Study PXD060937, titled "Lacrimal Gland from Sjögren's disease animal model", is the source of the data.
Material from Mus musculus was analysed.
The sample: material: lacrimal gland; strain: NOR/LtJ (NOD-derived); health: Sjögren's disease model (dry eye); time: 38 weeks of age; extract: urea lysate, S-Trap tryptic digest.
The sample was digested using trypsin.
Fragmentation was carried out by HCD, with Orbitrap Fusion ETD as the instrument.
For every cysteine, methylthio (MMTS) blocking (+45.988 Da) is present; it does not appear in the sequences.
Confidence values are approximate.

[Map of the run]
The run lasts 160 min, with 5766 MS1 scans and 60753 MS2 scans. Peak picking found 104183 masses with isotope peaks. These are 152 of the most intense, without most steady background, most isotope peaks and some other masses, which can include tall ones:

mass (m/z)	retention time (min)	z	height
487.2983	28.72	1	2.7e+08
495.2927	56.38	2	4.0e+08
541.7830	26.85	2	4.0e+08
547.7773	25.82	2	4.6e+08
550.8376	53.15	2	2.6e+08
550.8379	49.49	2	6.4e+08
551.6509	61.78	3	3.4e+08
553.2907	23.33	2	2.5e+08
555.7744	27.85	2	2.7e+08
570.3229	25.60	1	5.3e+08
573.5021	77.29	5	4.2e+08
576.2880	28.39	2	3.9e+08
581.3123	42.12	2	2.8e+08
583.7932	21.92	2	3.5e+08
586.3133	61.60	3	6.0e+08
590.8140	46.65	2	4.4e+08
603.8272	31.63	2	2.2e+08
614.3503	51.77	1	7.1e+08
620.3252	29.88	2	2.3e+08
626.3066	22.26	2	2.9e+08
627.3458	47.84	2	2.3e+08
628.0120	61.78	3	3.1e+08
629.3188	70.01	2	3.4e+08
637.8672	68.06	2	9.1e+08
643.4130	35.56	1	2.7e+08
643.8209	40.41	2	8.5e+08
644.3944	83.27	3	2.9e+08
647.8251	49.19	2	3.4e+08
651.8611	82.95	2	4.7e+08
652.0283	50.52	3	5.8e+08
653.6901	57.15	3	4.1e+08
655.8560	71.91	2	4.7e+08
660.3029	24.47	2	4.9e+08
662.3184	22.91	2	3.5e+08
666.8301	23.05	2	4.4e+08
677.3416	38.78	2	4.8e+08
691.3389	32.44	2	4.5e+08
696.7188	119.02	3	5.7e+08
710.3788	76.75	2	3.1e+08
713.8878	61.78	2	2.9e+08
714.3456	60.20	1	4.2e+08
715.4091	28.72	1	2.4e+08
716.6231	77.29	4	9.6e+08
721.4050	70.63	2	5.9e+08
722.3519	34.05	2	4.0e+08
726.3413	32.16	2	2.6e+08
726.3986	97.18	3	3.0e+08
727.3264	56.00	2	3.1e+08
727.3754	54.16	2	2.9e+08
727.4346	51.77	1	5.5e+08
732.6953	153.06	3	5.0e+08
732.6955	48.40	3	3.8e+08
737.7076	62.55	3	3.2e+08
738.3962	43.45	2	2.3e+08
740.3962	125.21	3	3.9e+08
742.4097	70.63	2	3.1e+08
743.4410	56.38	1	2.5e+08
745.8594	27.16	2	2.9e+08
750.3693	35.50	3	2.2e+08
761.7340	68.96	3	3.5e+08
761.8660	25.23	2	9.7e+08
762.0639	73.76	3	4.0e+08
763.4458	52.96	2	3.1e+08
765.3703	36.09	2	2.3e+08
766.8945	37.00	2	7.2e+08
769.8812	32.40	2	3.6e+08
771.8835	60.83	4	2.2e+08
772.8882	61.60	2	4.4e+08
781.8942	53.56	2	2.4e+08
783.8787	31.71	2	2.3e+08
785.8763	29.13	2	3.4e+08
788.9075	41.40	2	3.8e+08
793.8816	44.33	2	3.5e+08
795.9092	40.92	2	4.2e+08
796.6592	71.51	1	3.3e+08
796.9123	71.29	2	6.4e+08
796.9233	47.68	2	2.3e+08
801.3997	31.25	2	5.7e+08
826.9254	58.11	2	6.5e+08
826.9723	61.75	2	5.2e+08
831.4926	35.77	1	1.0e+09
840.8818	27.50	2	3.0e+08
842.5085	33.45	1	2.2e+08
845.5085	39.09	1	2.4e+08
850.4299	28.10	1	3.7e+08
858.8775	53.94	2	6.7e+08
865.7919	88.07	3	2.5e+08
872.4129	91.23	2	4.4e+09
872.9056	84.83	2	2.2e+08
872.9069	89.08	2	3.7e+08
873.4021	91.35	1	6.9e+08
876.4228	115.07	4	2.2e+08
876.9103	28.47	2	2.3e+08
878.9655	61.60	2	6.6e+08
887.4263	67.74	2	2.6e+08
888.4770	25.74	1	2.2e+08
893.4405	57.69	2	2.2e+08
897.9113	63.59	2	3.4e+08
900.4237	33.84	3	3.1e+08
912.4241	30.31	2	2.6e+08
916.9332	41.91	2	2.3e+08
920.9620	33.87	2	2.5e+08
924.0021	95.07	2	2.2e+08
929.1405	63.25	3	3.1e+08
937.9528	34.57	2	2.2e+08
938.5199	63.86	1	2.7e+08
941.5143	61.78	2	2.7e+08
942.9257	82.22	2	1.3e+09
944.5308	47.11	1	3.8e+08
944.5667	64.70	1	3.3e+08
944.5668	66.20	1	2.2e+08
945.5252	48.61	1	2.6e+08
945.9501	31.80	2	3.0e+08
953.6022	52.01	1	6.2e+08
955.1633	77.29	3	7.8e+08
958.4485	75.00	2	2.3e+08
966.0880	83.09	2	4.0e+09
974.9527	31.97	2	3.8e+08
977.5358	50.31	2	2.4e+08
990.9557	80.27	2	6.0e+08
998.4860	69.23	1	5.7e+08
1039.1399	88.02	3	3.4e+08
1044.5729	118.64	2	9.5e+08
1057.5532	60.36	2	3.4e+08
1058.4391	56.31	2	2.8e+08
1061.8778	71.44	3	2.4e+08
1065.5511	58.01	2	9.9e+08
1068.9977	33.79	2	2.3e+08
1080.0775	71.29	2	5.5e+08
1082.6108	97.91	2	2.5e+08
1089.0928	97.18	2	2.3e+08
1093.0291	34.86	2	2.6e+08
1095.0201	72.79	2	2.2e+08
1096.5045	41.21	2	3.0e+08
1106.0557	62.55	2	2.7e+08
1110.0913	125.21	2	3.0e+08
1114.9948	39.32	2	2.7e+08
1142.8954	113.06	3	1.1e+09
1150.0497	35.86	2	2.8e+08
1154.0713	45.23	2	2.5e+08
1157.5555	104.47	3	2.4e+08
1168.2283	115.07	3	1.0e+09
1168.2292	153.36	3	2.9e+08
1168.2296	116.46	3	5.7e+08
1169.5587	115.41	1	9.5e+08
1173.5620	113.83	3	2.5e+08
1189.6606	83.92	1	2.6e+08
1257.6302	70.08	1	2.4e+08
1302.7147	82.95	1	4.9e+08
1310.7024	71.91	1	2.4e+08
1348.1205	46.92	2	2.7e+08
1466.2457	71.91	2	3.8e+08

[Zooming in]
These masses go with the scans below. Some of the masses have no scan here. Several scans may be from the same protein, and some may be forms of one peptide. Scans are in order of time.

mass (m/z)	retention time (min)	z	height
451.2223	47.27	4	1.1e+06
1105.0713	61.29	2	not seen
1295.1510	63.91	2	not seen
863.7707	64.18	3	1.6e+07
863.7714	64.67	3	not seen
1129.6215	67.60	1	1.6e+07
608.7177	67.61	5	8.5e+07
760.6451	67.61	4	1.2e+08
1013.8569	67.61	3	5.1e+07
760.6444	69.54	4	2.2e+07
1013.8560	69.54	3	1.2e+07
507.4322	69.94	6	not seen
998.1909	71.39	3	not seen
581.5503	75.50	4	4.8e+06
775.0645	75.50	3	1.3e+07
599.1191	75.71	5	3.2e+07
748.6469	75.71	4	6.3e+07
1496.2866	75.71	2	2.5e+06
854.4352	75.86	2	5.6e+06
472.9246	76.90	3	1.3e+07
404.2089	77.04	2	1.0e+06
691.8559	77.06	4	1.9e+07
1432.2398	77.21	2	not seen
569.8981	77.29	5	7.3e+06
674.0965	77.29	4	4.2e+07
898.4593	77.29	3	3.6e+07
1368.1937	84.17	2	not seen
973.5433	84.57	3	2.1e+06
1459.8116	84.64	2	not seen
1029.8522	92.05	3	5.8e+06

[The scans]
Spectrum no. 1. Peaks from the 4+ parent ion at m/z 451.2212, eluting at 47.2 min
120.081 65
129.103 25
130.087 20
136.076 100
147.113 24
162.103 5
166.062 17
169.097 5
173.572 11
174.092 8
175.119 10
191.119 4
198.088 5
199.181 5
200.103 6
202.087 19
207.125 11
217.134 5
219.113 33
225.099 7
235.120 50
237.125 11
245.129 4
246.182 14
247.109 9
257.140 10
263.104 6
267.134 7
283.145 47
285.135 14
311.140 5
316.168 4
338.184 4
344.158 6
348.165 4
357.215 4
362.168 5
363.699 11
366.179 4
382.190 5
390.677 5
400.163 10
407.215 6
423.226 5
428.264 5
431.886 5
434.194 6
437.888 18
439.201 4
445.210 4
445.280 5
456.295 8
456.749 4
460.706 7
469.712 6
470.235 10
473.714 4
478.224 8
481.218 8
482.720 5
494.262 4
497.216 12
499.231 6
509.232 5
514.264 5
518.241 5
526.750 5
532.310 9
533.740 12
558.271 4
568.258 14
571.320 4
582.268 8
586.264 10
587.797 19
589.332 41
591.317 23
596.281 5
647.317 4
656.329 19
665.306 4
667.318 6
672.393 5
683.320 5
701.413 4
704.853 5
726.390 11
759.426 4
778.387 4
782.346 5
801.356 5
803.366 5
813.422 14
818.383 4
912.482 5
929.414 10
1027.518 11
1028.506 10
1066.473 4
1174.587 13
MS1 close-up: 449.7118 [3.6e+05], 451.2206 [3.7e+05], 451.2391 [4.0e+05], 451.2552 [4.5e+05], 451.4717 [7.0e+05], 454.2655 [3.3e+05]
Best hit: T[-18.0106]YFPHFDVSHGSAQVK (85%)
Source protein: Alpha globin 1 (Hba-a1, Q91VB8)
Explained peaks: immonium F (120.081); y(1)-H2O (129.103); y(1)-NH3 (130.087); immonium Y (136.076); y(1) (147.113); int AQ (200.103); int PH-CO (207.125); int FP-CO (217.134); a(2) (219.113); int SH (225.099); int PH (235.120); int FP (245.129); y(2) (246.182); b(2) (247.109); int HF-CO (257.140); int FD (263.104); int YF-CO (283.145); int HF (285.135); int YF (311.140); int GSAQ (344.158); y(3)-NH3 (357.215); y(7)(2+) (363.699); a(3) (366.179); int FPH (382.190); int HFD (400.163); y(8)(2+) (407.215); y(12)(3+) (437.888); y(4) (445.280); y(9)(2+) (456.749); y(13)(3+) (470.235); int PHFD (497.216); int HFDV (499.231); y(10)(2+) (514.264); y(5) (532.310); y(6)-H2O (571.320); y(11)(2+) (587.797); y(6) (589.332); int PHFDV (596.281); y(12)-H2O(2+) (647.317); y(12)(2+) (656.329); int PHFDVS (683.320); y(13)(2+) (704.853); y(7) (726.390); y(14)(2+) (778.387); y(8) (813.422); y(10) (1027.518); y(11) (1174.587)

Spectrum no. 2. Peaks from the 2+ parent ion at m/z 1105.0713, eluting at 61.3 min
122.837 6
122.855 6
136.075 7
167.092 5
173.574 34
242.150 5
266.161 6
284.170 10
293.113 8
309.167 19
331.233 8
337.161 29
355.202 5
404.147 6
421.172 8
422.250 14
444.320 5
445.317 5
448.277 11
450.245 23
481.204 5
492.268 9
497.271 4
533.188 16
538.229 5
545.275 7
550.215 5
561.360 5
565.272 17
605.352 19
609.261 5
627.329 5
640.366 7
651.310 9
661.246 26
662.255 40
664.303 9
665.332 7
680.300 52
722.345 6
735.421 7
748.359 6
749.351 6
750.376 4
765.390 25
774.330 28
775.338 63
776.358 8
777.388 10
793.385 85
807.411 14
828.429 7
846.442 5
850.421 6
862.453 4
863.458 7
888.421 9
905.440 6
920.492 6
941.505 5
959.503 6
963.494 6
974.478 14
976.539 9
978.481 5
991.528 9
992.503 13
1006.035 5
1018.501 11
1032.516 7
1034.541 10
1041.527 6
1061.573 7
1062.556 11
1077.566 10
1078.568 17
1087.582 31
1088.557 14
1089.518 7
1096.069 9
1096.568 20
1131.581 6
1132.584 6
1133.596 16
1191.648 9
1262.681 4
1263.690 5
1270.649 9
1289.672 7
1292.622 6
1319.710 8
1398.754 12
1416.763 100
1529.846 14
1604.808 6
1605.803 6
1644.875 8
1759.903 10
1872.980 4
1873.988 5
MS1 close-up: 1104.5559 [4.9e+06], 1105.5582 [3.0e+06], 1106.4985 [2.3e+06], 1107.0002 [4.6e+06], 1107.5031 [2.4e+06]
Best hit: AAGHLDDLPGALSALSDLHAHK (99%)
Source protein: Alpha globin 1 (Hba-a1, Q91VB8)
Explained peaks: int GAL (242.150); y(2)-H2O (266.161); y(2) (284.170); a(4) (309.167); b(4) (337.161); y(3) (355.202); a(5) (422.250); b(5) (450.245); int HLDD (481.204); y(4) (492.268); int PGALSA (497.271); b(6) (565.272); y(5) (605.352); b(7) (680.300); a(8) (765.390); b(8) (793.385); y(7) (807.411); y(8) (920.492); b(20)(2+) (963.494); y(9) (991.528); b(11) (1018.501); y(10) (1078.568); precursor-H2O(2+) (1096.069); precursor-NH3(2+) (1096.568); b(12) (1131.581); b(12) 13C (1132.584); y(11) (1191.648); y(12) (1262.681); y(12) 13C (1263.690); y(13) (1319.710); y(14)-H2O (1398.754); y(14) (1416.763); y(15) (1529.846); b(17) (1604.808); b(17) 13C (1605.803); y(16) (1644.875); y(17) (1759.903); y(18) (1872.980); y(18) 13C (1873.988)

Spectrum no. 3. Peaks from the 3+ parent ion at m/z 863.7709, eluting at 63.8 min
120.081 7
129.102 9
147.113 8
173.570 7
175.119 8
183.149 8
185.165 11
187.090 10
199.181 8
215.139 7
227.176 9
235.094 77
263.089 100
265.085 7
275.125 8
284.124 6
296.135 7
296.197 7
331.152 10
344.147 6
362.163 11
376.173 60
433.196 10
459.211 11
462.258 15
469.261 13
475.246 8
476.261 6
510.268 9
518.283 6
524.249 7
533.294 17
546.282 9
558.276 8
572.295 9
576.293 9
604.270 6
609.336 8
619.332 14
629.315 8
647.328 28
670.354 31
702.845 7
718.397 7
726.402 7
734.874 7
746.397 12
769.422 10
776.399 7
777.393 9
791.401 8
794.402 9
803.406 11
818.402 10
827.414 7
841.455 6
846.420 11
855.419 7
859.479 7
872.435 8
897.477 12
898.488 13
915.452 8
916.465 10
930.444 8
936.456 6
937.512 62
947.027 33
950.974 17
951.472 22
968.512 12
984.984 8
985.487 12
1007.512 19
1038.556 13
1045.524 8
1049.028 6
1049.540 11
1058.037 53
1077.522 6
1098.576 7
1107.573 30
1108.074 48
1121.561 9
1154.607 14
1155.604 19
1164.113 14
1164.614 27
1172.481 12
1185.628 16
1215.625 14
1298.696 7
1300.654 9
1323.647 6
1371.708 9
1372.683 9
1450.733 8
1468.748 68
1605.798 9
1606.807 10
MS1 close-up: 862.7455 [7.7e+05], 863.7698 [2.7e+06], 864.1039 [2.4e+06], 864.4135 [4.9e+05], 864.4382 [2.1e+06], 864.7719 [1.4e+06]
Best hit: CLLVTLASHHPADFTPAVHASLDK (99%)
Source protein: Alpha globin 1 (Hba-a1, Q91VB8)
Explained peaks: immonium F (120.081); y(1)-H2O (129.102); y(1) (147.113); int LL-CO (199.181); int TL (215.139); int LL (227.176); a(2) (235.094); b(2) (263.089); int HH (275.125); int PAD (284.124); int ASH (296.135); b(3) (376.173); int ASHH (433.196); int SHHP (459.211); y(4) (462.258); y(9)(2+) (469.261); b(4) (475.246); int PAVHA (476.261); y(5) (533.294); b(5)-H2O (558.276); b(5) (576.293); y(6) (670.354); b(13)(2+) (702.845); y(14)(2+) (734.874); y(7) (769.422); y(15)-H2O(2+) (794.402); y(15)(2+) (803.406); y(17)(2+) (915.452); y(9) (937.512); y(18)(2+) (950.974); b(18)-H2O(2+) (951.472); y(19)(2+) (1007.512); y(10) (1038.556); y(20)-H2O(2+) (1049.028); y(20)(2+) (1058.037); y(21)(2+) (1107.573); y(21)(2+) 13C (1108.074); b(10) (1121.561); y(22)-NH3(2+) (1155.604); y(22)(2+) (1164.113); y(22)(2+) 13C (1164.614); y(11) (1185.628); y(12) (1300.654); y(14)-H2O (1450.733); y(14) (1468.748); y(15) (1605.798); y(15) 13C (1606.807)

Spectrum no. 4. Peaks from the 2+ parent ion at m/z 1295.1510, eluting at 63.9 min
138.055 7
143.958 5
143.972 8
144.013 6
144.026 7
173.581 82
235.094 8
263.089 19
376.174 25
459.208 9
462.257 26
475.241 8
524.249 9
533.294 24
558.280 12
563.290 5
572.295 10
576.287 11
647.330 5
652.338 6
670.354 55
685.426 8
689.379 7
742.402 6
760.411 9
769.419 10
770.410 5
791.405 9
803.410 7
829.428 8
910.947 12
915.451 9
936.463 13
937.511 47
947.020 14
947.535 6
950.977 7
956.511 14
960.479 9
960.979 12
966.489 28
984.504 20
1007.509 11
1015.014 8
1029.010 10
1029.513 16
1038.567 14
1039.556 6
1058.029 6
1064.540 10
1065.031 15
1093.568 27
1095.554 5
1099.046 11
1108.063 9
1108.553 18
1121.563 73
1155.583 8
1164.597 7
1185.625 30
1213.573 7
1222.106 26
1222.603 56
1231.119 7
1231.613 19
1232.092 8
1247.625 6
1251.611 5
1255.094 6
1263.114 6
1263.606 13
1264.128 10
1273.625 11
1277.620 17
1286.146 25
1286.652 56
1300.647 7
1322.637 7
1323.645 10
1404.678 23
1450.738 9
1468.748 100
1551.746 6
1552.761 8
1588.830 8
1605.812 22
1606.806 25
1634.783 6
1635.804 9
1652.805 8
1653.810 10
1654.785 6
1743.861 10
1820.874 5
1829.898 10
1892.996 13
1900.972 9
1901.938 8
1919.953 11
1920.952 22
The same neutral mass as scan 3, at another charge and at about the same time. Shared peaks include scan 3's y(12), y(14), y(15), y(15)(2+), y(17)(2+), y(18)(2+), y(19)(2+) and y(20)(2+).
Best hit: CLLVTLASHHPADFTPAVHASLDK (99%)
Source protein: Alpha globin 1 (Hba-a1, Q91VB8)
Explained peaks: a(2) (235.094); b(2) (263.089); b(3) (376.174); int SHHP (459.208); y(4) (462.257); b(4) (475.241); y(5) (533.294); b(5)-H2O (558.280); b(5) (576.287); y(6)-H2O (652.338); y(6) (670.354); b(6) (689.379); b(7)-H2O (742.402); b(7) (760.411); y(7) (769.419); y(15)(2+) (803.410); b(8)-H2O (829.428); b(17)(2+) (910.947); y(17)(2+) (915.451); y(9) (937.511); y(18)(2+) (950.977); a(9) (956.511); b(18)(2+) (960.479); b(18)(2+) 13C (960.979); b(9)-H2O (966.489); b(9) (984.504); y(19)(2+) (1007.509); b(19)(2+) (1029.010); b(19)(2+) 13C (1029.513); y(10) (1038.567); y(20)(2+) (1058.029); b(20)(2+) (1064.540); a(10) (1093.568); b(21)-H2O(2+) (1099.046); b(10) (1121.563); b(22)-H2O(2+) (1155.583); b(22)(2+) (1164.597); y(11) (1185.625); b(23)(2+) (1222.106); b(23)(2+) 13C (1222.603); precursor-H2O(2+) (1286.146); precursor-NH3(2+) (1286.652); y(12) (1300.647); b(13) (1404.678); y(14)-H2O (1450.738); y(14) (1468.748); b(14) (1551.746); b(14) 13C (1552.761); y(15) (1605.812); y(15) 13C (1606.806); b(15)-H2O (1634.783); b(15) (1652.805); b(15) 13C (1653.810); b(17) (1820.874); y(17) (1829.898); b(18)-H2O (1901.938); b(18) (1919.953); b(18) 13C (1920.952)

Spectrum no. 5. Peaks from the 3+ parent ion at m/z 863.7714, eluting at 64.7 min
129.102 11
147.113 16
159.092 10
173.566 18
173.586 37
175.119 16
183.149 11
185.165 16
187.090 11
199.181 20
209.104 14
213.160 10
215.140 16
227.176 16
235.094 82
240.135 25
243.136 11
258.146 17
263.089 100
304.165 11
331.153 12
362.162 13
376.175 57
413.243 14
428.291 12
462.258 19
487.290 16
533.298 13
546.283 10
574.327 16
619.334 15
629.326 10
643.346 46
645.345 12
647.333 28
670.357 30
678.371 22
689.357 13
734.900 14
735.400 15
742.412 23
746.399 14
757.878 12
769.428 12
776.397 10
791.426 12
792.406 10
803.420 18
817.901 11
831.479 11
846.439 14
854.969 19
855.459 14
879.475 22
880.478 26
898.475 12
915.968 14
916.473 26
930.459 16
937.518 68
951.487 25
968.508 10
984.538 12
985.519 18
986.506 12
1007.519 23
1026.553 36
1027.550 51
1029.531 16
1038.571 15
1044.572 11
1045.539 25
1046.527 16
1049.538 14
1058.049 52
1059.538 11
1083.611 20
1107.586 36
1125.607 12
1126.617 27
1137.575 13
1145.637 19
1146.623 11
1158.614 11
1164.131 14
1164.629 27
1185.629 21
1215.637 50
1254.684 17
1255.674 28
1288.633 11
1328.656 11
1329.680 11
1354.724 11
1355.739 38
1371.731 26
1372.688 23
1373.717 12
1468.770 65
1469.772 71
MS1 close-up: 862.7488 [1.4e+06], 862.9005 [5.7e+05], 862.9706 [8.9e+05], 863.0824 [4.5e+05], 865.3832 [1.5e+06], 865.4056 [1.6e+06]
The same precursor as scan 3. Shared peaks include scan 3's y(10), y(11), y(14), y(15)(2+), y(19)(2+), y(20)(2+), y(21)(2+) and y(22)(2+).
Best hit: CLLVTLASHHPADFTPAVHASLDK (90%) or CLLVTALSHHPADFTPAVHASLDK (5%)
Source protein: Alpha globin 1 (Hba-a1, Q91VB8)
Explained peaks (best match): y(1)-H2O (129.102); y(1) (147.113); a(2) (235.094); y(5)-H2O(2+) (258.146); b(2) (263.089); int SHH (362.162); b(3) (376.175); y(4) (462.258); y(5) (533.298); b(12)(2+) (645.345); y(6) (670.357); b(7)-H2O (742.412); y(7) (769.428); b(14)(2+) (776.397); y(15)(2+) (803.420); b(15)-H2O(2+) (817.901); y(9) (937.518); b(18)-H2O(2+) (951.487); y(19)(2+) (1007.519); y(10) (1038.571); y(20)-NH3(2+) (1049.538); y(20)(2+) (1058.049); y(21)(2+) (1107.586); y(22)(2+) (1164.131); y(22)(2+) 13C (1164.629); y(11) (1185.629); y(14) (1468.770); y(14) 13C (1469.772)

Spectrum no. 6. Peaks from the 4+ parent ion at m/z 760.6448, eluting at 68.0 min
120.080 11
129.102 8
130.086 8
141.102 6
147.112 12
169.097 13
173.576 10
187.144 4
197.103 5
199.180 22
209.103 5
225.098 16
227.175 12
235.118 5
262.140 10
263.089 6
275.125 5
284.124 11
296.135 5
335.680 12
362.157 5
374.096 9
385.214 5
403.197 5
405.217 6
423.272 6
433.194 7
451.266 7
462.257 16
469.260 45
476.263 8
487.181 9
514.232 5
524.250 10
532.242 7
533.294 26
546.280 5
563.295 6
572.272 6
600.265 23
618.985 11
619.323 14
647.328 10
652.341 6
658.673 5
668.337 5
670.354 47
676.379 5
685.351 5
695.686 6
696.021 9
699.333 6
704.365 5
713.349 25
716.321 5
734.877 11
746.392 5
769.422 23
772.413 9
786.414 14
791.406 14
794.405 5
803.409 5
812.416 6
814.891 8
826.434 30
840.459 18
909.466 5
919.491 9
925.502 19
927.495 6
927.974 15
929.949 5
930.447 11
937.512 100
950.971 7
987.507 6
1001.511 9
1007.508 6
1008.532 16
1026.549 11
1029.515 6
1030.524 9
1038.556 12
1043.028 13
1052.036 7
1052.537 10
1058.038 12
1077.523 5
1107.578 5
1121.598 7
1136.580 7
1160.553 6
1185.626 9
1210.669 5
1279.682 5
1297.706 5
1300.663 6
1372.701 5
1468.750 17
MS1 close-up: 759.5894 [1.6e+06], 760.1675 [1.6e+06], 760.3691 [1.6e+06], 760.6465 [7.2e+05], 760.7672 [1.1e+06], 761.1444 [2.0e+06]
Against scan 5, the neutral mass is about 450.26 Da heavier. Recurring here: that scan's y(9), y(10), y(11), y(14), y(15)(2+), y(19)(2+), y(20)(2+) and y(21)(2+). Moved by the same mass, divided by the ion's charge: that scan's b(2) to 713.349 (b(6) here), b(3) to 826.434 (b(7) here), b(14)(2+) to 1001.511 (b(18)(2+) here).
Best hit: LLSHCLLVTLASHHPADFTPAVHASLDK (99%)
Source protein: Alpha globin 1 (Hba-a1, Q91VB8)
Explained peaks: immonium F (120.080); y(1)-H2O (129.102); y(1)-NH3 (130.086); int PA-CO (141.102); y(1) (147.112); int PA (169.097); int SH-CO (197.103); a(2) (199.180); int HA (209.103); int SH (225.098); b(2) (227.175); int HP (235.118); y(2) (262.140); int CL (263.089); int HH (275.125); int PAD (284.124); int ASH (296.135); y(6)(2+) (335.680); int SHH (362.157); int SHC (374.096); y(7)(2+) (385.214); a(4) (423.272); int ASHH (433.194); b(4) (451.266); y(4) (462.257); y(9)(2+) (469.260); int PAVHA (476.263); int LSHC (487.181); int PADFT (532.242); y(5) (533.294); int PAVHAS (563.295); a(5) (572.272); b(5) (600.265); b(17)(3+) (618.985); b(17)(3+) 13C (619.323); y(6)-H2O (652.341); y(6) (670.354); a(6) (685.351); b(6) (713.349); y(14)(2+) (734.877); y(7) (769.422); b(14)(2+) (786.414); y(15)-H2O(2+) (794.405); y(15)(2+) (803.409); b(7) (826.434); y(8) (840.459); y(25)(3+) (909.466); b(8) (925.502); b(17)(2+) (927.974); y(9) (937.512); y(18)(2+) (950.971); b(18)(2+) (1001.511); y(19)(2+) (1007.508); b(9)-H2O (1008.532); b(9) (1026.549); y(10) (1038.556); b(19)-H2O(2+) (1043.028); b(19)(2+) (1052.036); b(19)(2+) 13C (1052.537); y(20)(2+) (1058.038); y(21)(2+) (1107.578); y(11) (1185.626); b(11) (1210.669); b(12) (1297.706); y(12) (1300.663); y(14) (1468.750)

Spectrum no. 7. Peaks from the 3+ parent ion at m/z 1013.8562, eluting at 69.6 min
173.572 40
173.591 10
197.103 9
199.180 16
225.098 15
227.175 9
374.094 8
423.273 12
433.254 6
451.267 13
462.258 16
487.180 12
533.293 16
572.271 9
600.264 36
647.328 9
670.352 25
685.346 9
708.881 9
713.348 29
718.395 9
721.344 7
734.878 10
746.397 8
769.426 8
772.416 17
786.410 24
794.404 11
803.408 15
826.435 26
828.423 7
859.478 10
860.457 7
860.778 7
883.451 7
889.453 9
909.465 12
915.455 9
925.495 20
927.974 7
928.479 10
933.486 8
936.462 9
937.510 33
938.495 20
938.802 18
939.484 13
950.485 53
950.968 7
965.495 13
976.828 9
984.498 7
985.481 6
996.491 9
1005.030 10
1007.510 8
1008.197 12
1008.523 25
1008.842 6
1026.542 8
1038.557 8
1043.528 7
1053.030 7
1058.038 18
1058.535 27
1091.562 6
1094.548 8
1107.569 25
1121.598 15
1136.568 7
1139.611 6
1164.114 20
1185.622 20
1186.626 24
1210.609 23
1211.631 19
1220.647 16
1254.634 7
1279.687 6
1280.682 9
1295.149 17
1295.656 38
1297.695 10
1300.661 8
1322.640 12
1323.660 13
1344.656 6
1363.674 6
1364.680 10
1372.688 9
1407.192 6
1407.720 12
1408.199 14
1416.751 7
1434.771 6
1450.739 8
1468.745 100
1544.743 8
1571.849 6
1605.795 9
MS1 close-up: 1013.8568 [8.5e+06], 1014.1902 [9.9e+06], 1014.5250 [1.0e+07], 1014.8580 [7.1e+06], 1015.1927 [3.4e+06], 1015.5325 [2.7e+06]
The same neutral mass as scan 6, at another charge, but 2 min later. Shared peaks include scan 6's y(12), y(14), y(14)(2+), y(15)(2+), y(18)(2+), y(19)(2+), y(20)(2+) and y(21)(2+).
Best hit: LLSHCLLVTLASHHPADFTPAVHASLDK (99%)
Source protein: Alpha globin 1 (Hba-a1, Q91VB8)
Explained peaks: int SH-CO (197.103); a(2) (199.180); int SH (225.098); b(2) (227.175); int SHC (374.094); a(4) (423.273); b(4)-H2O (433.254); b(4) (451.267); y(4) (462.258); int LSHC (487.180); y(5) (533.293); a(5) (572.271); b(5) (600.264); y(6) (670.352); b(13)-H2O(2+) (708.881); b(6) (713.348); y(14)(2+) (734.878); y(7) (769.426); b(14)(2+) (786.410); y(15)-H2O(2+) (794.404); y(15)(2+) (803.408); b(7) (826.435); y(17)(2+) (915.455); b(8) (925.495); b(17)(2+) (927.974); b(17)(2+) 13C (928.479); y(9) (937.510); y(18)(2+) (950.968); y(19)(2+) (1007.510); precursor-NH3(3+) (1008.197); b(9)-H2O (1008.523); b(9) (1026.542); y(10) (1038.557); y(20)(2+) (1058.038); y(20)(2+) 13C (1058.535); b(20)-H2O(2+) (1091.562); y(21)(2+) (1107.569); b(10) (1139.611); y(22)(2+) (1164.114); y(11) (1185.622); y(11) 13C (1186.626); y(23)-H2O(2+) (1211.631); y(23)(2+) (1220.647); b(12)-H2O (1279.687); b(12)-H2O 13C (1280.682); y(24)(2+) (1295.149); y(24)(2+) 13C (1295.656); b(12) (1297.695); y(12) (1300.661); y(25)(2+) (1363.674); y(26)(2+) (1407.192); b(13)-H2O (1416.751); b(13) (1434.771); y(14)-H2O (1450.739); y(14) (1468.745); b(14) (1571.849); y(15) (1605.795)

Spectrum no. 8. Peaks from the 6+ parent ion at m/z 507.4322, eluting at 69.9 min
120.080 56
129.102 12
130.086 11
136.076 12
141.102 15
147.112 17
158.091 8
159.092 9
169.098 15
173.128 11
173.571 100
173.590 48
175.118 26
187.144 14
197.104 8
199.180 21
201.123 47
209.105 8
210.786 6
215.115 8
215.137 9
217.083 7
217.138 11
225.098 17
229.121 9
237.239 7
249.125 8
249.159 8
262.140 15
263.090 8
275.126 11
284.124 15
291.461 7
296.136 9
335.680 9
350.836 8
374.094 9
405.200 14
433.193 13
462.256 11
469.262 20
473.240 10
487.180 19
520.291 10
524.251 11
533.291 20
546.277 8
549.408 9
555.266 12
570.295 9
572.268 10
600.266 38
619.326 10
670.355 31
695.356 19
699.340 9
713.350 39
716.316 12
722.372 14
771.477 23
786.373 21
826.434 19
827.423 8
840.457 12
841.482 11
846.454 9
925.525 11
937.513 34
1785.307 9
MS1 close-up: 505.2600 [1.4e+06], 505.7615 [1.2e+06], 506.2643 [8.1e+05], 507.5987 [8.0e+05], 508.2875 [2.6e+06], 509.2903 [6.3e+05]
Same neutral mass as scan 6, in a different charge state, but 2 min later. Shared peaks include scan 6's y(2), y(4), y(5), y(6), y(6)(2+), y(8), y(9) and y(9)(2+).
Best hit: LLSHCLLVTLASHHPADFTPAVHASLDK (90%)
Source protein: Alpha globin 1 (Hba-a1, Q91VB8)
Explained peaks: immonium F (120.080); y(1)-H2O (129.102); y(1)-NH3 (130.086); y(1) (147.112); a(2) (199.180); y(2) (262.140); int PAD (284.124); int ASH (296.136); y(6)(2+) (335.680); int SHC (374.094); int ASHH (433.193); y(4) (462.256); y(9)(2+) (469.262); int LSHC (487.180); y(5) (533.291); a(5) (572.268); b(5) (600.266); y(6) (670.355); b(6) (713.350); b(7) (826.434); y(8) (840.457); y(9) (937.513)

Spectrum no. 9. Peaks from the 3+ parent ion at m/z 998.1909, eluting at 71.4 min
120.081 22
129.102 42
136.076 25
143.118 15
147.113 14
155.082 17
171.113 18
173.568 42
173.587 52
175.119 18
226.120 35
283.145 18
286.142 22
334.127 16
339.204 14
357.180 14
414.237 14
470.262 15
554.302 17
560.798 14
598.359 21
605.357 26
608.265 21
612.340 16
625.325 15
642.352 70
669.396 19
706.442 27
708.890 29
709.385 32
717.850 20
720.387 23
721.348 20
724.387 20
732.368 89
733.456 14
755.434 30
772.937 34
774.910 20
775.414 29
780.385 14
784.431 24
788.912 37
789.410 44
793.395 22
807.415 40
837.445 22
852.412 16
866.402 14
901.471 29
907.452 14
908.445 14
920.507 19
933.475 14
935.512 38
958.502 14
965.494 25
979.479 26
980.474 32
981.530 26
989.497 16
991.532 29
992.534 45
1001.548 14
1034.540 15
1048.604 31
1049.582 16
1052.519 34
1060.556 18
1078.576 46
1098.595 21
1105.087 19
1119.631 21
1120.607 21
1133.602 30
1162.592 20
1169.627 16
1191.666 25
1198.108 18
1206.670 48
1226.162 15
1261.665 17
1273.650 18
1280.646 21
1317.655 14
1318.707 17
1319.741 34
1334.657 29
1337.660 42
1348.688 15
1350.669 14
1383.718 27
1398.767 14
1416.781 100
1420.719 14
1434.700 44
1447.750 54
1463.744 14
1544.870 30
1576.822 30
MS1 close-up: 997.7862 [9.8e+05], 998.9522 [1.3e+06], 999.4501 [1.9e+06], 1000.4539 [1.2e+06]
Compared with scan 2, this peptide measures about 783.42 Da heavier. The peaks in common include that scan's y(5), y(7), y(8), y(9), y(10), y(11) and y(14). Shifted by that mass: that scan's b(4) to 1120.607 (b(12) here), b(6) to 1348.688 (b(14) here), b(7) to 1463.744 (b(15) here), b(8) to 1576.822 (b(16) here).
Best hit: KVADALAN[+0.9840]AAGHLDDLPGALSALSDLHAHK (98%)
Source protein: Alpha globin 1 (Hba-a1, Q91VB8)
Explained peaks: y(1)-H2O (129.102); y(1) (147.113); int PGA (226.120); int VAD (286.142); int LPGA (339.204); int VADA (357.180); b(4) (414.237); b(12)(2+) (560.798); b(6) (598.359); y(5) (605.357); b(7) (669.396); y(14)(2+) (708.890); y(14)(2+) 13C (709.385); y(6) (720.387); b(15)(2+) (732.368); b(16)-NH3(2+) (780.385); b(8) (784.431); b(16)(2+) (788.912); y(7)-H2O (789.410); y(7) (807.415); b(17)(2+) (837.445); b(19)(2+) (901.471); y(8) (920.507); b(11)-H2O (965.494); y(9) (991.532); precursor-NH3(3+) (992.534); y(10)-H2O (1060.556); y(10) (1078.576); y(22)(2+) (1105.087); b(12) (1120.607); y(23)(2+) (1162.592); y(11) (1191.666); y(24)(2+) (1198.108); y(13) (1319.741); b(14) (1348.688); y(14)-H2O (1398.767); y(14) (1416.781); b(15) (1463.744); b(16) (1576.822)

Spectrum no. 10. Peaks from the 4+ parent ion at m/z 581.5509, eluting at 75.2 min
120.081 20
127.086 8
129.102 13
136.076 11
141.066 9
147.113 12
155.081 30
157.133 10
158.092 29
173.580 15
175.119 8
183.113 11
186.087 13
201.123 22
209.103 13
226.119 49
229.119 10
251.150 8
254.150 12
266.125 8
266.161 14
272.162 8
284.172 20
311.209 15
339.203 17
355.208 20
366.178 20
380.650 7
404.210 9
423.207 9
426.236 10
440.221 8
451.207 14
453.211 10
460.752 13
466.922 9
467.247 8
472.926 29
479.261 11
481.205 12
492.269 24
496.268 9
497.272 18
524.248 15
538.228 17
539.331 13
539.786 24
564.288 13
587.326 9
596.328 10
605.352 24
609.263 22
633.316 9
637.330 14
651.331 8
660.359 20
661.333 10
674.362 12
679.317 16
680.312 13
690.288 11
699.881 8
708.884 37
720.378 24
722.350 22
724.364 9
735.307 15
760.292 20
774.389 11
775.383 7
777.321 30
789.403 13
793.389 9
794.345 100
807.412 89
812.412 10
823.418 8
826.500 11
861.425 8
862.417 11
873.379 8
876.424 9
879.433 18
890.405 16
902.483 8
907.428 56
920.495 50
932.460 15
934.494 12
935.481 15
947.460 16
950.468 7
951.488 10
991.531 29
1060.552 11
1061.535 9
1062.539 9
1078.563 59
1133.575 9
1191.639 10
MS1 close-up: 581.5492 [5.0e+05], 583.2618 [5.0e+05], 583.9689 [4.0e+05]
Relative to scan 2, this peptide measures about 114.05 Da heavier. Recurring here: that scan's y(3), y(4), y(5), y(7), y(8), y(9), y(10) and y(11). Shifted by that mass: scan 2's b(4) to 451.207 (b(5) here), b(5) to 564.288 (b(6) here), b(6) to 679.317 (b(7) here), b(7) to 794.345 (b(8) here), b(8) to 907.428 (b(9) here).
Best hit: NAAGHLDDLPGALSALSDLHAHK (99%)
Source protein: Alpha globin 1 (Hba-a1, Q91VB8)
Explained peaks: int PG-CO (127.086); y(1)-H2O (129.102); y(1) (147.113); int PG (155.081); a(2) (158.092); int LS-H2O (183.113); b(2) (186.087); int LS (201.123); int HA (209.103); int PGA (226.119); int LD (229.119); int HL (251.150); int ALS-H2O (254.150); int AGH (266.125); y(2)-H2O (266.161); int ALS (272.162); y(2) (284.172); int LPGA (339.203); y(3) (355.208); int HLD (366.178); y(7)(2+) (404.210); a(5) (423.207); int PGALS (426.236); b(5) (451.207); int SDLH (453.211); y(8)(2+) (460.752); y(14)(3+) (472.926); int HLDD (481.205); y(4) (492.269); y(9)(2+) (496.268); int PGALSA (497.272); y(10)(2+) (539.786); b(6) (564.288); y(11)-H2O(2+) (587.326); y(11)(2+) (596.328); y(5) (605.352); y(13)(2+) (660.359); b(7) (679.317); y(14)-H2O(2+) (699.881); y(14)(2+) (708.884); y(6) (720.378); b(8)-NH3 (777.321); y(7)-H2O (789.403); b(8) (794.345); y(7) (807.412); a(9) (879.433); b(9)-NH3 (890.405); y(8)-H2O (902.483); b(9) (907.428); y(8) (920.495); y(9) (991.531); y(10)-H2O (1060.552); y(10)-NH3 (1061.535); y(10)-NH3 13C (1062.539); y(10) (1078.563); y(11) (1191.639)

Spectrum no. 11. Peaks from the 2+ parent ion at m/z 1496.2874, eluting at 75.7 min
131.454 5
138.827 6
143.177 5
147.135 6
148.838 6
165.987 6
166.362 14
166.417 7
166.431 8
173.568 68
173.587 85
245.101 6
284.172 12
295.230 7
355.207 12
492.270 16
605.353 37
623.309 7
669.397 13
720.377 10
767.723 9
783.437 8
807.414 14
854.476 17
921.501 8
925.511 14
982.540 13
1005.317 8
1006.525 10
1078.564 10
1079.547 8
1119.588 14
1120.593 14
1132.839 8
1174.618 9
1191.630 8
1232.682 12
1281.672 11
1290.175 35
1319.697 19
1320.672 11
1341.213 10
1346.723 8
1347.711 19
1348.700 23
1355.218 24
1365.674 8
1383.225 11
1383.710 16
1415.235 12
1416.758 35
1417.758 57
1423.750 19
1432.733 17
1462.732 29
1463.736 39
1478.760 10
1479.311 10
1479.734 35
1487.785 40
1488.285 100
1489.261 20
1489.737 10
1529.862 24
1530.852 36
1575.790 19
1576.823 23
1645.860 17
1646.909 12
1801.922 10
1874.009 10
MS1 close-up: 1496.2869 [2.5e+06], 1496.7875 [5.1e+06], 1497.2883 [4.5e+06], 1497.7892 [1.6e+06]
Against scan 9, this peptide measures about 0.99 Da lighter. Recurring here: that scan's b(7), y(5), y(6), y(7), y(10) and y(14). Shifted by that mass: that scan's b(8) to 783.437, b(14) to 1347.711, b(15) to 1462.732.
Best hit: KVADALANAAGHLDDLPGALSALSDLHAHK (99%)
Source protein: Alpha globin 1 (Hba-a1, Q91VB8)
Explained peaks: y(2) (284.172); y(3) (355.207); y(4) (492.270); y(5) (605.353); b(7) (669.397); y(6) (720.377); b(8) (783.437); y(7) (807.414); b(9) (854.476); b(10) (925.511); b(11) (982.540); y(10) (1078.564); b(12) (1119.588); b(12) 13C (1120.593); y(11)-NH3 (1174.618); y(11) (1191.630); b(13) (1232.682); y(13) (1319.697); b(14) (1347.711); y(14) (1416.758); y(14) 13C (1417.758); y(29)-NH3(2+) (1423.750); b(15) (1462.732); b(15) 13C (1463.736); precursor-NH3(2+) (1487.785); precursor-NH3(2+) 13C (1488.285); y(15) (1529.862); b(16) (1575.790)

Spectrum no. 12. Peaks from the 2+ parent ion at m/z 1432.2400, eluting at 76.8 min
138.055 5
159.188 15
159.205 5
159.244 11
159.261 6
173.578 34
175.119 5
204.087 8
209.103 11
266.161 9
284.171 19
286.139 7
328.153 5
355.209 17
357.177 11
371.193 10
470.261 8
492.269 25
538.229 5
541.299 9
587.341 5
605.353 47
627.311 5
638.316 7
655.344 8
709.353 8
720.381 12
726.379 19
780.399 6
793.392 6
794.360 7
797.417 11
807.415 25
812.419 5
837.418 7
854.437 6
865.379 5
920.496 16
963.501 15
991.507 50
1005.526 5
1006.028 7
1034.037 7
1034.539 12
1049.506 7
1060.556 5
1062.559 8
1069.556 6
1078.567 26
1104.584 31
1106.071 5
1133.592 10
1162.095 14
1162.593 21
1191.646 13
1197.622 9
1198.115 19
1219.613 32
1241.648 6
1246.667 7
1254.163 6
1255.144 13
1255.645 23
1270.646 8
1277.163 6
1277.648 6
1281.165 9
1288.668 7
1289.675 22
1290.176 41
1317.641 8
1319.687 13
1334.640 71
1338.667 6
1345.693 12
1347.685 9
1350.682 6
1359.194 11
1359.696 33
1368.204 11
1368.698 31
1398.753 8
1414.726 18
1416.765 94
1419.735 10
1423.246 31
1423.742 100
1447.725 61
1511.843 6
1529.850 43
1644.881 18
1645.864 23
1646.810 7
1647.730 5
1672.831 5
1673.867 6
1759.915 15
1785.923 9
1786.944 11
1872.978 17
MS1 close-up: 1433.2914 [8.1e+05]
Against scan 11, this peptide measures about 128.09 Da lighter. The peaks in common include scan 11's y(4), y(5), y(6), y(7), y(10), y(11), y(14) and y(15). Shifted by that mass: that scan's b(7) to 541.299 (b(6) here), b(8) to 655.344 (b(7) here), b(9) to 726.379 (b(8) here), b(10) to 797.417 (b(9) here), b(11) to 854.437 (b(10) here).
Best hit: VADALANAAGHLDDLPGALSALSDLHAHK (99%)
Source protein: Alpha globin 1 (Hba-a1, Q91VB8)
Explained peaks: int HA (209.103); y(2)-H2O (266.161); y(2) (284.171); b(3) (286.139); y(3) (355.209); b(4) (357.177); int ADAL (371.193); b(5) (470.261); y(4) (492.269); b(6) (541.299); y(5) (605.353); b(7)-NH3 (638.316); b(7) (655.344); b(8)-NH3 (709.353); y(6) (720.381); b(8) (726.379); b(9)-NH3 (780.399); b(9) (797.417); y(7) (807.415); b(10)-NH3 (837.418); b(10) (854.437); y(8) (920.496); b(21)-H2O(2+) (963.501); b(11) (991.507); y(19)(2+) (1005.526); y(19)(2+) 13C (1006.028); y(20)(2+) (1034.037); y(20)(2+) 13C (1034.539); y(10)-H2O (1060.556); y(21)(2+) (1069.556); y(10) (1078.567); b(12) (1104.584); y(23)(2+) (1162.095); y(23)(2+) 13C (1162.593); y(11) (1191.646); y(24)(2+) (1197.622); y(24)(2+) 13C (1198.115); b(13) (1219.613); y(25)(2+) (1254.163); b(26)(2+) (1255.144); b(26)(2+) 13C (1255.645); y(26)-NH3(2+) (1281.165); y(26)(2+) (1289.675); y(26)(2+) 13C (1290.176); b(14) (1334.640); y(27)-NH3(2+) (1338.667); b(28)-NH3(2+) (1350.682); b(28)(2+) (1359.194); b(28)(2+) 13C (1359.696); y(14)-H2O (1398.753); y(14) (1416.765); a(15) (1419.735); precursor-H2O(2+) (1423.246); precursor-NH3(2+) (1423.742); b(15) (1447.725); y(15)-H2O (1511.843); y(15) (1529.850); y(16) (1644.881); b(18) (1672.831); y(17) (1759.915); b(19) (1785.923)

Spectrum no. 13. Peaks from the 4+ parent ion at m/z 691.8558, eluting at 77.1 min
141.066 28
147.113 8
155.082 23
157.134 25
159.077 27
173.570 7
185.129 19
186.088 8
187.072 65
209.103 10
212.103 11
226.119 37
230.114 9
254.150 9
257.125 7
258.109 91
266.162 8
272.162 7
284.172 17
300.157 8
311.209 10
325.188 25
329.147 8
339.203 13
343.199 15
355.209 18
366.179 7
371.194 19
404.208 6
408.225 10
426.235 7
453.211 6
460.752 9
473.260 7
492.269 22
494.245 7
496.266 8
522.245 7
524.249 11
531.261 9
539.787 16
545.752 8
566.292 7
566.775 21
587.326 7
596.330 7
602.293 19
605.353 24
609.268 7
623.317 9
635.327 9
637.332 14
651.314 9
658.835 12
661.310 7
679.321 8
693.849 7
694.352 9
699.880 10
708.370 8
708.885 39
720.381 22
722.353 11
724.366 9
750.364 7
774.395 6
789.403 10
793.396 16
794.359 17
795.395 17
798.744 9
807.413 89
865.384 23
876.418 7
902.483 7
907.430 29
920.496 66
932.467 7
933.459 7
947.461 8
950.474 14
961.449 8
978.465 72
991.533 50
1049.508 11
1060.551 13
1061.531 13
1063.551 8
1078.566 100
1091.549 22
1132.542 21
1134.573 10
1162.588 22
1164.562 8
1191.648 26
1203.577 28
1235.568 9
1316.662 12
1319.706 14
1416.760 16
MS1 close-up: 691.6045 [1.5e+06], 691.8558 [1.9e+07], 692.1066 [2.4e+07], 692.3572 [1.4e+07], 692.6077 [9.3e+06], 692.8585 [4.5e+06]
Relative to scan 12, the neutral mass is about 99.07 Da lighter. Recurring here: that scan's y(4), y(5), y(6), y(7), y(8), y(10), y(11) and y(14). Moved by the same mass: scan 12's b(3) to 187.072 (b(2) here), b(4) to 258.109 (b(3) here), b(5) to 371.194 (b(4) here), b(14) to 1235.568 (b(13) here).
Best hit: ADALANAAGHLDDLPGALSALSDLHAHK (99%)
Source protein: Alpha globin 1 (Hba-a1, Q91VB8)
Explained peaks: y(1) (147.113); int PG (155.082); int AL-CO (157.134); a(2) (159.077); int AL (185.129); int AN (186.088); b(2) (187.072); int HA (209.103); int PGA (226.119); a(3) (230.114); int ALS-H2O (254.150); int ANA (257.125); b(3) (258.109); y(2)-H2O (266.162); int ALS (272.162); y(2) (284.172); int DAL (300.157); int LPGA (339.203); a(4) (343.199); y(3) (355.209); int HLD (366.179); b(4) (371.194); y(7)(2+) (404.208); int PGALS (426.235); int SDLH (453.211); y(8)(2+) (460.752); y(4) (492.269); y(9)(2+) (496.266); y(10)(2+) (539.787); y(11)-H2O(2+) (587.326); y(11)(2+) (596.330); y(5) (605.353); y(14)-H2O(2+) (699.880); y(14)(2+) (708.885); y(6) (720.381); y(7)-H2O (789.403); y(24)(3+) (798.744); y(7) (807.413); y(8)-H2O (902.483); y(8) (920.496); y(9) (991.533); y(10)-H2O (1060.551); y(10)-NH3 (1061.531); y(10) (1078.566); y(11) (1191.648); b(13) (1235.568); y(13) (1319.706); y(14) (1416.760)

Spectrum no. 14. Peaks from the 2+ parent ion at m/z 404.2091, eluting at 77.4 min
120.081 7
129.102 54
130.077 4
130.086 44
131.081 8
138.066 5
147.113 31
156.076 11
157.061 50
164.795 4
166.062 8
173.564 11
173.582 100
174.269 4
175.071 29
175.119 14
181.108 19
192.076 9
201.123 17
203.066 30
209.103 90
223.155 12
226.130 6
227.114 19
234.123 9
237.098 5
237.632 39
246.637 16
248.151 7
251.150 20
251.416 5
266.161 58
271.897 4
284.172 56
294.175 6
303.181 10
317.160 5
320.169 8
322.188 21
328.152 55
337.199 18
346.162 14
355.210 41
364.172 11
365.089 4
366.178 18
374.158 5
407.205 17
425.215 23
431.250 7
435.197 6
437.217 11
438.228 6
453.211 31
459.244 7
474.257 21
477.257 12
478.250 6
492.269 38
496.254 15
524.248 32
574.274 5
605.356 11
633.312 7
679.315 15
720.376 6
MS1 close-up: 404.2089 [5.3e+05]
Relative to scan 2, the neutral mass is about 1401.72 Da lighter. Recurring here: scan 2's y(2), y(3), y(4) and y(5).
Best hit: SDLHAHK (99%)
Source protein: Alpha globin 1 (Hba-a1, Q91VB8)
Explained peaks: y(1)-H2O (129.102); y(1)-NH3 (130.086); y(1) (147.113); a(2) (175.071); b(2) (203.066); y(4)(2+) (246.637); y(2)-H2O (266.161); y(2) (284.172); y(5)(2+) (303.181); int LHA (322.188); y(3)-H2O (337.199); int HAH (346.162); y(3) (355.210); int DLH (366.178); a(4) (425.215); b(4)-H2O (435.197); int DLHA (437.217); b(4) (453.211); int LHAH (459.244); y(4)-H2O (474.257); y(4) (492.269); a(5) (496.254); b(5) (524.248); y(5) (605.356); y(6) (720.376)

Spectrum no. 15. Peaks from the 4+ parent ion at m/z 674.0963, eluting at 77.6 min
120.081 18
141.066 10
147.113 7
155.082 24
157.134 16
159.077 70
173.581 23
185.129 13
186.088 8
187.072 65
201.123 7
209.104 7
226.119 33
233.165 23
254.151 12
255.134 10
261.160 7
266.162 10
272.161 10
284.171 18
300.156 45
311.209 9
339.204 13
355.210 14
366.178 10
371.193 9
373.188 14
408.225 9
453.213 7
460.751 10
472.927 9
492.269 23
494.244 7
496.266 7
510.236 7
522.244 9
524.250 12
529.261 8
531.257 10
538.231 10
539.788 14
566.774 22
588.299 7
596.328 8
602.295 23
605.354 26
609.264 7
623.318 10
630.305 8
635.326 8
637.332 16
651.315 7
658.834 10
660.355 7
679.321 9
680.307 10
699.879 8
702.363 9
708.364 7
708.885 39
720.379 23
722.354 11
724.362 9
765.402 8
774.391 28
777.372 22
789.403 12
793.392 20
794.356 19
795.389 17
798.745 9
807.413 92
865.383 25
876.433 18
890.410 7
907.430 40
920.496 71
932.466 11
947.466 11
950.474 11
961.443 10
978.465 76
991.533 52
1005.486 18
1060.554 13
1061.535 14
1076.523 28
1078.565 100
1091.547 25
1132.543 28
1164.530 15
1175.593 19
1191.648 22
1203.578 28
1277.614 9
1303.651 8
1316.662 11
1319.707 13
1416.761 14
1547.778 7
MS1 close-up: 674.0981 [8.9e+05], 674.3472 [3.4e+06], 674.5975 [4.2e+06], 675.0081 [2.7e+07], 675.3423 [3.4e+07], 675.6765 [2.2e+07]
Compared with scan 13, this peptide measures about 71.04 Da lighter. The peaks in common include that scan's y(10), y(10)(2+), y(11), y(11)(2+), y(13), y(14), y(14)(2+) and y(24)(3+). Shifted by that mass: that scan's b(3) to 187.072 (b(2) here), b(4) to 300.156 (b(3) here), b(13) to 1164.530 (b(12) here).
Best hit: DALANAAGHLDDLPGALSALSDLHAHK (99%)
Source protein: Alpha globin 1 (Hba-a1, Q91VB8)
Explained peaks: y(1) (147.113); int PG (155.082); int AL-CO (157.134); a(2) (159.077); int AL (185.129); int AN (186.088); b(2) (187.072); int LS (201.123); int HA (209.104); int PGA (226.119); y(2)-H2O (266.162); a(3) (272.161); y(2) (284.171); b(3) (300.156); int LPGA (339.204); y(3) (355.210); int HLD (366.178); b(4) (371.193); int SDLH (453.213); y(8)(2+) (460.751); y(14)(3+) (472.927); y(4) (492.269); y(9)(2+) (496.266); y(10)(2+) (539.788); y(11)(2+) (596.328); y(5) (605.354); b(13)-H2O(2+) (630.305); y(13)(2+) (660.355); b(14)-NH3(2+) (679.321); y(14)-H2O(2+) (699.879); y(6)-H2O (702.363); y(14)(2+) (708.885); y(6) (720.379); y(7)-H2O (789.403); y(24)(3+) (798.745); y(7) (807.413); y(8) (920.496); y(9) (991.533); y(10)-H2O (1060.554); y(10)-NH3 (1061.535); y(10) (1078.565); b(12) (1164.530); y(11) (1191.648); b(13) (1277.614); y(13) (1319.707); y(14) (1416.761)

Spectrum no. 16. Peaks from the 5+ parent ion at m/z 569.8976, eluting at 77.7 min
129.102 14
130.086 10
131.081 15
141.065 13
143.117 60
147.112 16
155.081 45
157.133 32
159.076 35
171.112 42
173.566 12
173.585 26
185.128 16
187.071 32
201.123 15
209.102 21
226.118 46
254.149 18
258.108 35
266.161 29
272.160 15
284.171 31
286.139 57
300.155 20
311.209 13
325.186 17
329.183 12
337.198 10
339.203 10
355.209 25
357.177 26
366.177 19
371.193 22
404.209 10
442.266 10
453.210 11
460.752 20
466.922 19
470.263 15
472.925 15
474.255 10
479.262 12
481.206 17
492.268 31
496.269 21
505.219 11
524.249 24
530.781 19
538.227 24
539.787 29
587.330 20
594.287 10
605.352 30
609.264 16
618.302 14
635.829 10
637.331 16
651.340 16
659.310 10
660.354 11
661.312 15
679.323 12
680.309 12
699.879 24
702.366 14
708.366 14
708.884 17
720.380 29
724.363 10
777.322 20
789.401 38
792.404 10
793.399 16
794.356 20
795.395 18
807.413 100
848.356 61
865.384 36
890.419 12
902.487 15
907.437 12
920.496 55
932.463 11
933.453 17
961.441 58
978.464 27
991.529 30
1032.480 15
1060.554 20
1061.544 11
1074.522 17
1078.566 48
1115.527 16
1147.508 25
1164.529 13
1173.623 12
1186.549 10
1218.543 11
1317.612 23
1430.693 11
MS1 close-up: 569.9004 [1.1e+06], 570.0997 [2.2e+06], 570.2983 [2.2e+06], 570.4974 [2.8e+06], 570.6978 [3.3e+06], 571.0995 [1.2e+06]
Best hit: unknown

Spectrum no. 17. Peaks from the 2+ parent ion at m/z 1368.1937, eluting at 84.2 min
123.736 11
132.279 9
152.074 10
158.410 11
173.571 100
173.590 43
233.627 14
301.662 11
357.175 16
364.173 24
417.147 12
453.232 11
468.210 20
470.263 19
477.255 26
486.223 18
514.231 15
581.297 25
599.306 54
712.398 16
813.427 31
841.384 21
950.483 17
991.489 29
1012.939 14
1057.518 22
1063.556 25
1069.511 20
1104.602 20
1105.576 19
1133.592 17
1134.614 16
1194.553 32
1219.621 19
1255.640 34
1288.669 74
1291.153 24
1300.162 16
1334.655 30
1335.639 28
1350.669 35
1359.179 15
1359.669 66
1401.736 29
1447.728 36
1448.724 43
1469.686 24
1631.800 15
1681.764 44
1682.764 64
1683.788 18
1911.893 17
Against scan 12, this peptide measures about 128.09 Da lighter. Recurring here: scan 12's b(4), b(5), b(11), b(12), b(13), b(14) and b(15). Shifted by that mass: scan 12's y(4) to 364.173 (y(3) here), y(5) to 477.255 (y(4) here), y(10) to 950.483 (y(9) here), y(11) to 1063.556 (y(10) here), y(14) to 1288.669 (y(13) here).
Best hit: VADALANAAGHLDDLPGALSALSDLHAH (90%)
Source protein: Alpha globin 1 (Hba-a1, Q91VB8)
Explained peaks: b(4) (357.175); y(3) (364.173); b(5) (470.263); y(4) (477.255); y(9) (950.483); b(11) (991.489); y(10) (1063.556); b(12) (1104.602); b(13) (1219.621); y(13) (1288.669); b(14) (1334.655); precursor-H2O(2+) (1359.179); precursor-NH3(2+) (1359.669); y(14) (1401.736); b(15) (1447.728); b(15) 13C (1448.724); y(16) (1631.800)

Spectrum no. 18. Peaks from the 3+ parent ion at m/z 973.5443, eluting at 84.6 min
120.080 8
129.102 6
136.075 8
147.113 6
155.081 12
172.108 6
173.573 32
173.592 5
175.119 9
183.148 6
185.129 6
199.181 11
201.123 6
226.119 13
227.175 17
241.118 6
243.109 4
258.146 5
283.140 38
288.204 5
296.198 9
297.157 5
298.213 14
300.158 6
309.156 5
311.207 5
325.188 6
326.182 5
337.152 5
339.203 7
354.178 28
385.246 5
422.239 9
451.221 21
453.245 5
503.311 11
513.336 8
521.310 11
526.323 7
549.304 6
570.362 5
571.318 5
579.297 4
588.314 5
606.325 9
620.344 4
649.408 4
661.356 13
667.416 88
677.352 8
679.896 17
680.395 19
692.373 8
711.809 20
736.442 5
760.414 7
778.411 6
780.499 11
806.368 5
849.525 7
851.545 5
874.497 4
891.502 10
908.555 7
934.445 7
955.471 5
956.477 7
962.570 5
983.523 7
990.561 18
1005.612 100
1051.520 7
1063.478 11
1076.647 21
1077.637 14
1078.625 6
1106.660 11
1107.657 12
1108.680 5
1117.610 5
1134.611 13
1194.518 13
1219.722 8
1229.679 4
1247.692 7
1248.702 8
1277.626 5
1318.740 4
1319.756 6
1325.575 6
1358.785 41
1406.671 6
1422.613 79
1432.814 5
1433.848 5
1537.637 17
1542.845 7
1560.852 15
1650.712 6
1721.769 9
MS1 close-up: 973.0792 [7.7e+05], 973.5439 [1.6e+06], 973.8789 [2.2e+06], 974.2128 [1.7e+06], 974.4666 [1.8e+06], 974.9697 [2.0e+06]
Best hit: GPPPSGIATLVSGIAGGGAPGQAPGALPGPGLVK (99%)
Source protein: Dynactin subunit 1 (Dctn1, E9Q586)
Explained peaks: y(1)-H2O (129.102); y(1) (147.113); b(2) (155.081); int GAP (226.119); int AGGG (243.109); int SGI (258.146); int PGQ (283.140); int QAP (297.157); int PGPG (309.156); int GPGL (325.188); int PGAL (339.203); int APGQ (354.178); int ATLV (385.246); int PGPGL (422.239); y(11)(2+) (503.311); y(5) (513.336); int PGPGLV (521.310); int PPPSGI (549.304); y(6) (570.362); b(7)-H2O (588.314); b(7) (606.325); y(7) (667.416); b(8) (677.352); y(15)(2+) (679.896); y(15)(2+) 13C (680.395); b(9) (778.411); y(8) (780.499); y(9) (851.545); b(10) (891.502); y(10) (908.555); a(11) (962.570); b(11) (990.561); y(11) (1005.612); y(12) (1076.647); b(13) (1134.611); b(14)-H2O (1229.679); b(14) (1247.692); b(14) 13C (1248.702); b(15) (1318.740); y(15) (1358.785); b(19)-H2O (1542.845); b(19) (1560.852)
Apparently also in the isolation window: LLALDPMMEQEMEEIR/2 at m/z 974.47, with y(1) (175.119); b(2) (227.175); y(2) (288.204); b(3) (298.213); b(5) (526.323); y(6) (806.368); y(8) (1063.478); y(9) (1194.518); y(11) (1422.613); y(12) (1537.637); y(13) (1650.712); y(14) (1721.769)

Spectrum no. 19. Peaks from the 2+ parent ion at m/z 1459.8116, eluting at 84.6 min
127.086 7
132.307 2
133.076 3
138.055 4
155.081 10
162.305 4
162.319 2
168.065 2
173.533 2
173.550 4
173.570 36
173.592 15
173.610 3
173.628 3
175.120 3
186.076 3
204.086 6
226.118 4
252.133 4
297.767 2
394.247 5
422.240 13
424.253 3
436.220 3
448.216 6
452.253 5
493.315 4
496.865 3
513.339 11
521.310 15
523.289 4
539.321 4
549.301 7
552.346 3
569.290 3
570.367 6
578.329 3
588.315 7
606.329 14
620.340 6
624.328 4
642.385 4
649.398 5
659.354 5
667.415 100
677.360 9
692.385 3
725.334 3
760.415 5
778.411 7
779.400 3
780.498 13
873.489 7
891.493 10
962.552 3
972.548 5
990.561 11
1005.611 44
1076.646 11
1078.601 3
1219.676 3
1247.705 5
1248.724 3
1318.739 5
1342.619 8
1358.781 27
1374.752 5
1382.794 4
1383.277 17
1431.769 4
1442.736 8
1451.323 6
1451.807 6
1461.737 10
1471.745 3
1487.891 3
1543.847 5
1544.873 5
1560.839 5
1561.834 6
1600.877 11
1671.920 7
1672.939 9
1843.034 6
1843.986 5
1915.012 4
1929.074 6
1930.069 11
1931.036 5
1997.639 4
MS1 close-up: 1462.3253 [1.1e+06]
The same neutral mass as scan 18, in a different charge state and at about the same time. The peaks in common include that scan's b(19), y(5), y(6), y(7), y(8), y(11), y(12) and y(15).
Best hit: GPPPSGIATLVSGIAGGGAPGQAPGALPGPGLVK (99%)
Source protein: Dynactin subunit 1 (Dctn1, E9Q586)
Explained peaks: a(2) (127.086); b(2) (155.081); int GAP (226.118); b(3) (252.133); int PGPGL (422.240); b(5) (436.220); int PPSGI (452.253); y(5) (513.339); int PGPGLV (521.310); int PPSGIA (523.289); int PPPSGI (549.301); y(6) (570.367); a(7) (578.329); b(7)-H2O (588.315); b(7) (606.329); b(8)-H2O (659.354); y(7) (667.415); b(8) (677.360); b(9) (778.411); y(8) (780.498); b(10)-H2O (873.489); b(10) (891.493); b(11)-H2O (972.548); b(11) (990.561); y(11) (1005.611); y(12) (1076.646); b(14) (1247.705); b(15) (1318.739); y(15) (1358.781); y(18) (1543.847); b(19) (1560.839); b(19) 13C (1561.834); y(19) (1600.877); y(20) (1671.920); y(23) (1929.074); y(23) 13C (1930.069)

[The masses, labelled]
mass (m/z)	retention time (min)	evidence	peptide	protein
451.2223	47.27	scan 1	T[-18.0106]YFPHFDVSHGSAQVK	Hba-a1
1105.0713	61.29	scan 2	AAGHLDDLPGALSALSDLHAHK	Hba-a1
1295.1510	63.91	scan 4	CLLVTLASHHPADFTPAVHASLDK	Hba-a1
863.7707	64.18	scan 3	CLLVTLASHHPADFTPAVHASLDK	Hba-a1
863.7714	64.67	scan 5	CLLVTLASHHPADFTPAVHASLDK	Hba-a1
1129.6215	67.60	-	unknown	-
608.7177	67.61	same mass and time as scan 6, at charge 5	LLSHCLLVTLASHHPADFTPAVHASLDK	Hba-a1
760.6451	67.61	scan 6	LLSHCLLVTLASHHPADFTPAVHASLDK	Hba-a1
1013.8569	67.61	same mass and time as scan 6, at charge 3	LLSHCLLVTLASHHPADFTPAVHASLDK	Hba-a1
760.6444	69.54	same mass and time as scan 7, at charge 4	LLSHCLLVTLASHHPADFTPAVHASLDK	Hba-a1
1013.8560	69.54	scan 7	LLSHCLLVTLASHHPADFTPAVHASLDK	Hba-a1
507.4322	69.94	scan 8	LLSHCLLVTLASHHPADFTPAVHASLDK	Hba-a1
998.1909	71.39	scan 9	KVADALAN[+0.9840]AAGHLDDLPGALSALSDLHAHK	Hba-a1
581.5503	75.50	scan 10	NAAGHLDDLPGALSALSDLHAHK	Hba-a1
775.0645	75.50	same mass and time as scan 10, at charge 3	NAAGHLDDLPGALSALSDLHAHK	Hba-a1
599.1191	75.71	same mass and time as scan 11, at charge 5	KVADALANAAGHLDDLPGALSALSDLHAHK	Hba-a1
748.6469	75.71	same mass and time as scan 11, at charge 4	KVADALANAAGHLDDLPGALSALSDLHAHK	Hba-a1
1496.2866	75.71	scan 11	KVADALANAAGHLDDLPGALSALSDLHAHK	Hba-a1
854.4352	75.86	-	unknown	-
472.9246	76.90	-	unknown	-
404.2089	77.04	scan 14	SDLHAHK	Hba-a1
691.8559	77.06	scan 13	ADALANAAGHLDDLPGALSALSDLHAHK	Hba-a1
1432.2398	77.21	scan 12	VADALANAAGHLDDLPGALSALSDLHAHK	Hba-a1
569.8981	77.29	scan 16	unknown	-
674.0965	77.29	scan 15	DALANAAGHLDDLPGALSALSDLHAHK	Hba-a1
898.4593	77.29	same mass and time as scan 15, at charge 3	DALANAAGHLDDLPGALSALSDLHAHK	Hba-a1
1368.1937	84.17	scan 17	VADALANAAGHLDDLPGALSALSDLHAH	Hba-a1
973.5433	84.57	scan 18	GPPPSGIATLVSGIAGGGAPGQAPGALPGPGLVK	Dctn1
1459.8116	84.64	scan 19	GPPPSGIATLVSGIAGGGAPGQAPGALPGPGLVK	Dctn1
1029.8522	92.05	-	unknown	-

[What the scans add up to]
- Scans 1, 2, 3, 4, 5, 6, 7, 8, 9, 10, 11, 12, 13, 14, 15 and 17: 11 peptides of Alpha globin 1 (Hba-a1, Q91VB8). These scans cover residues 42-57, 62-91 and 101-128 of its 142 residues.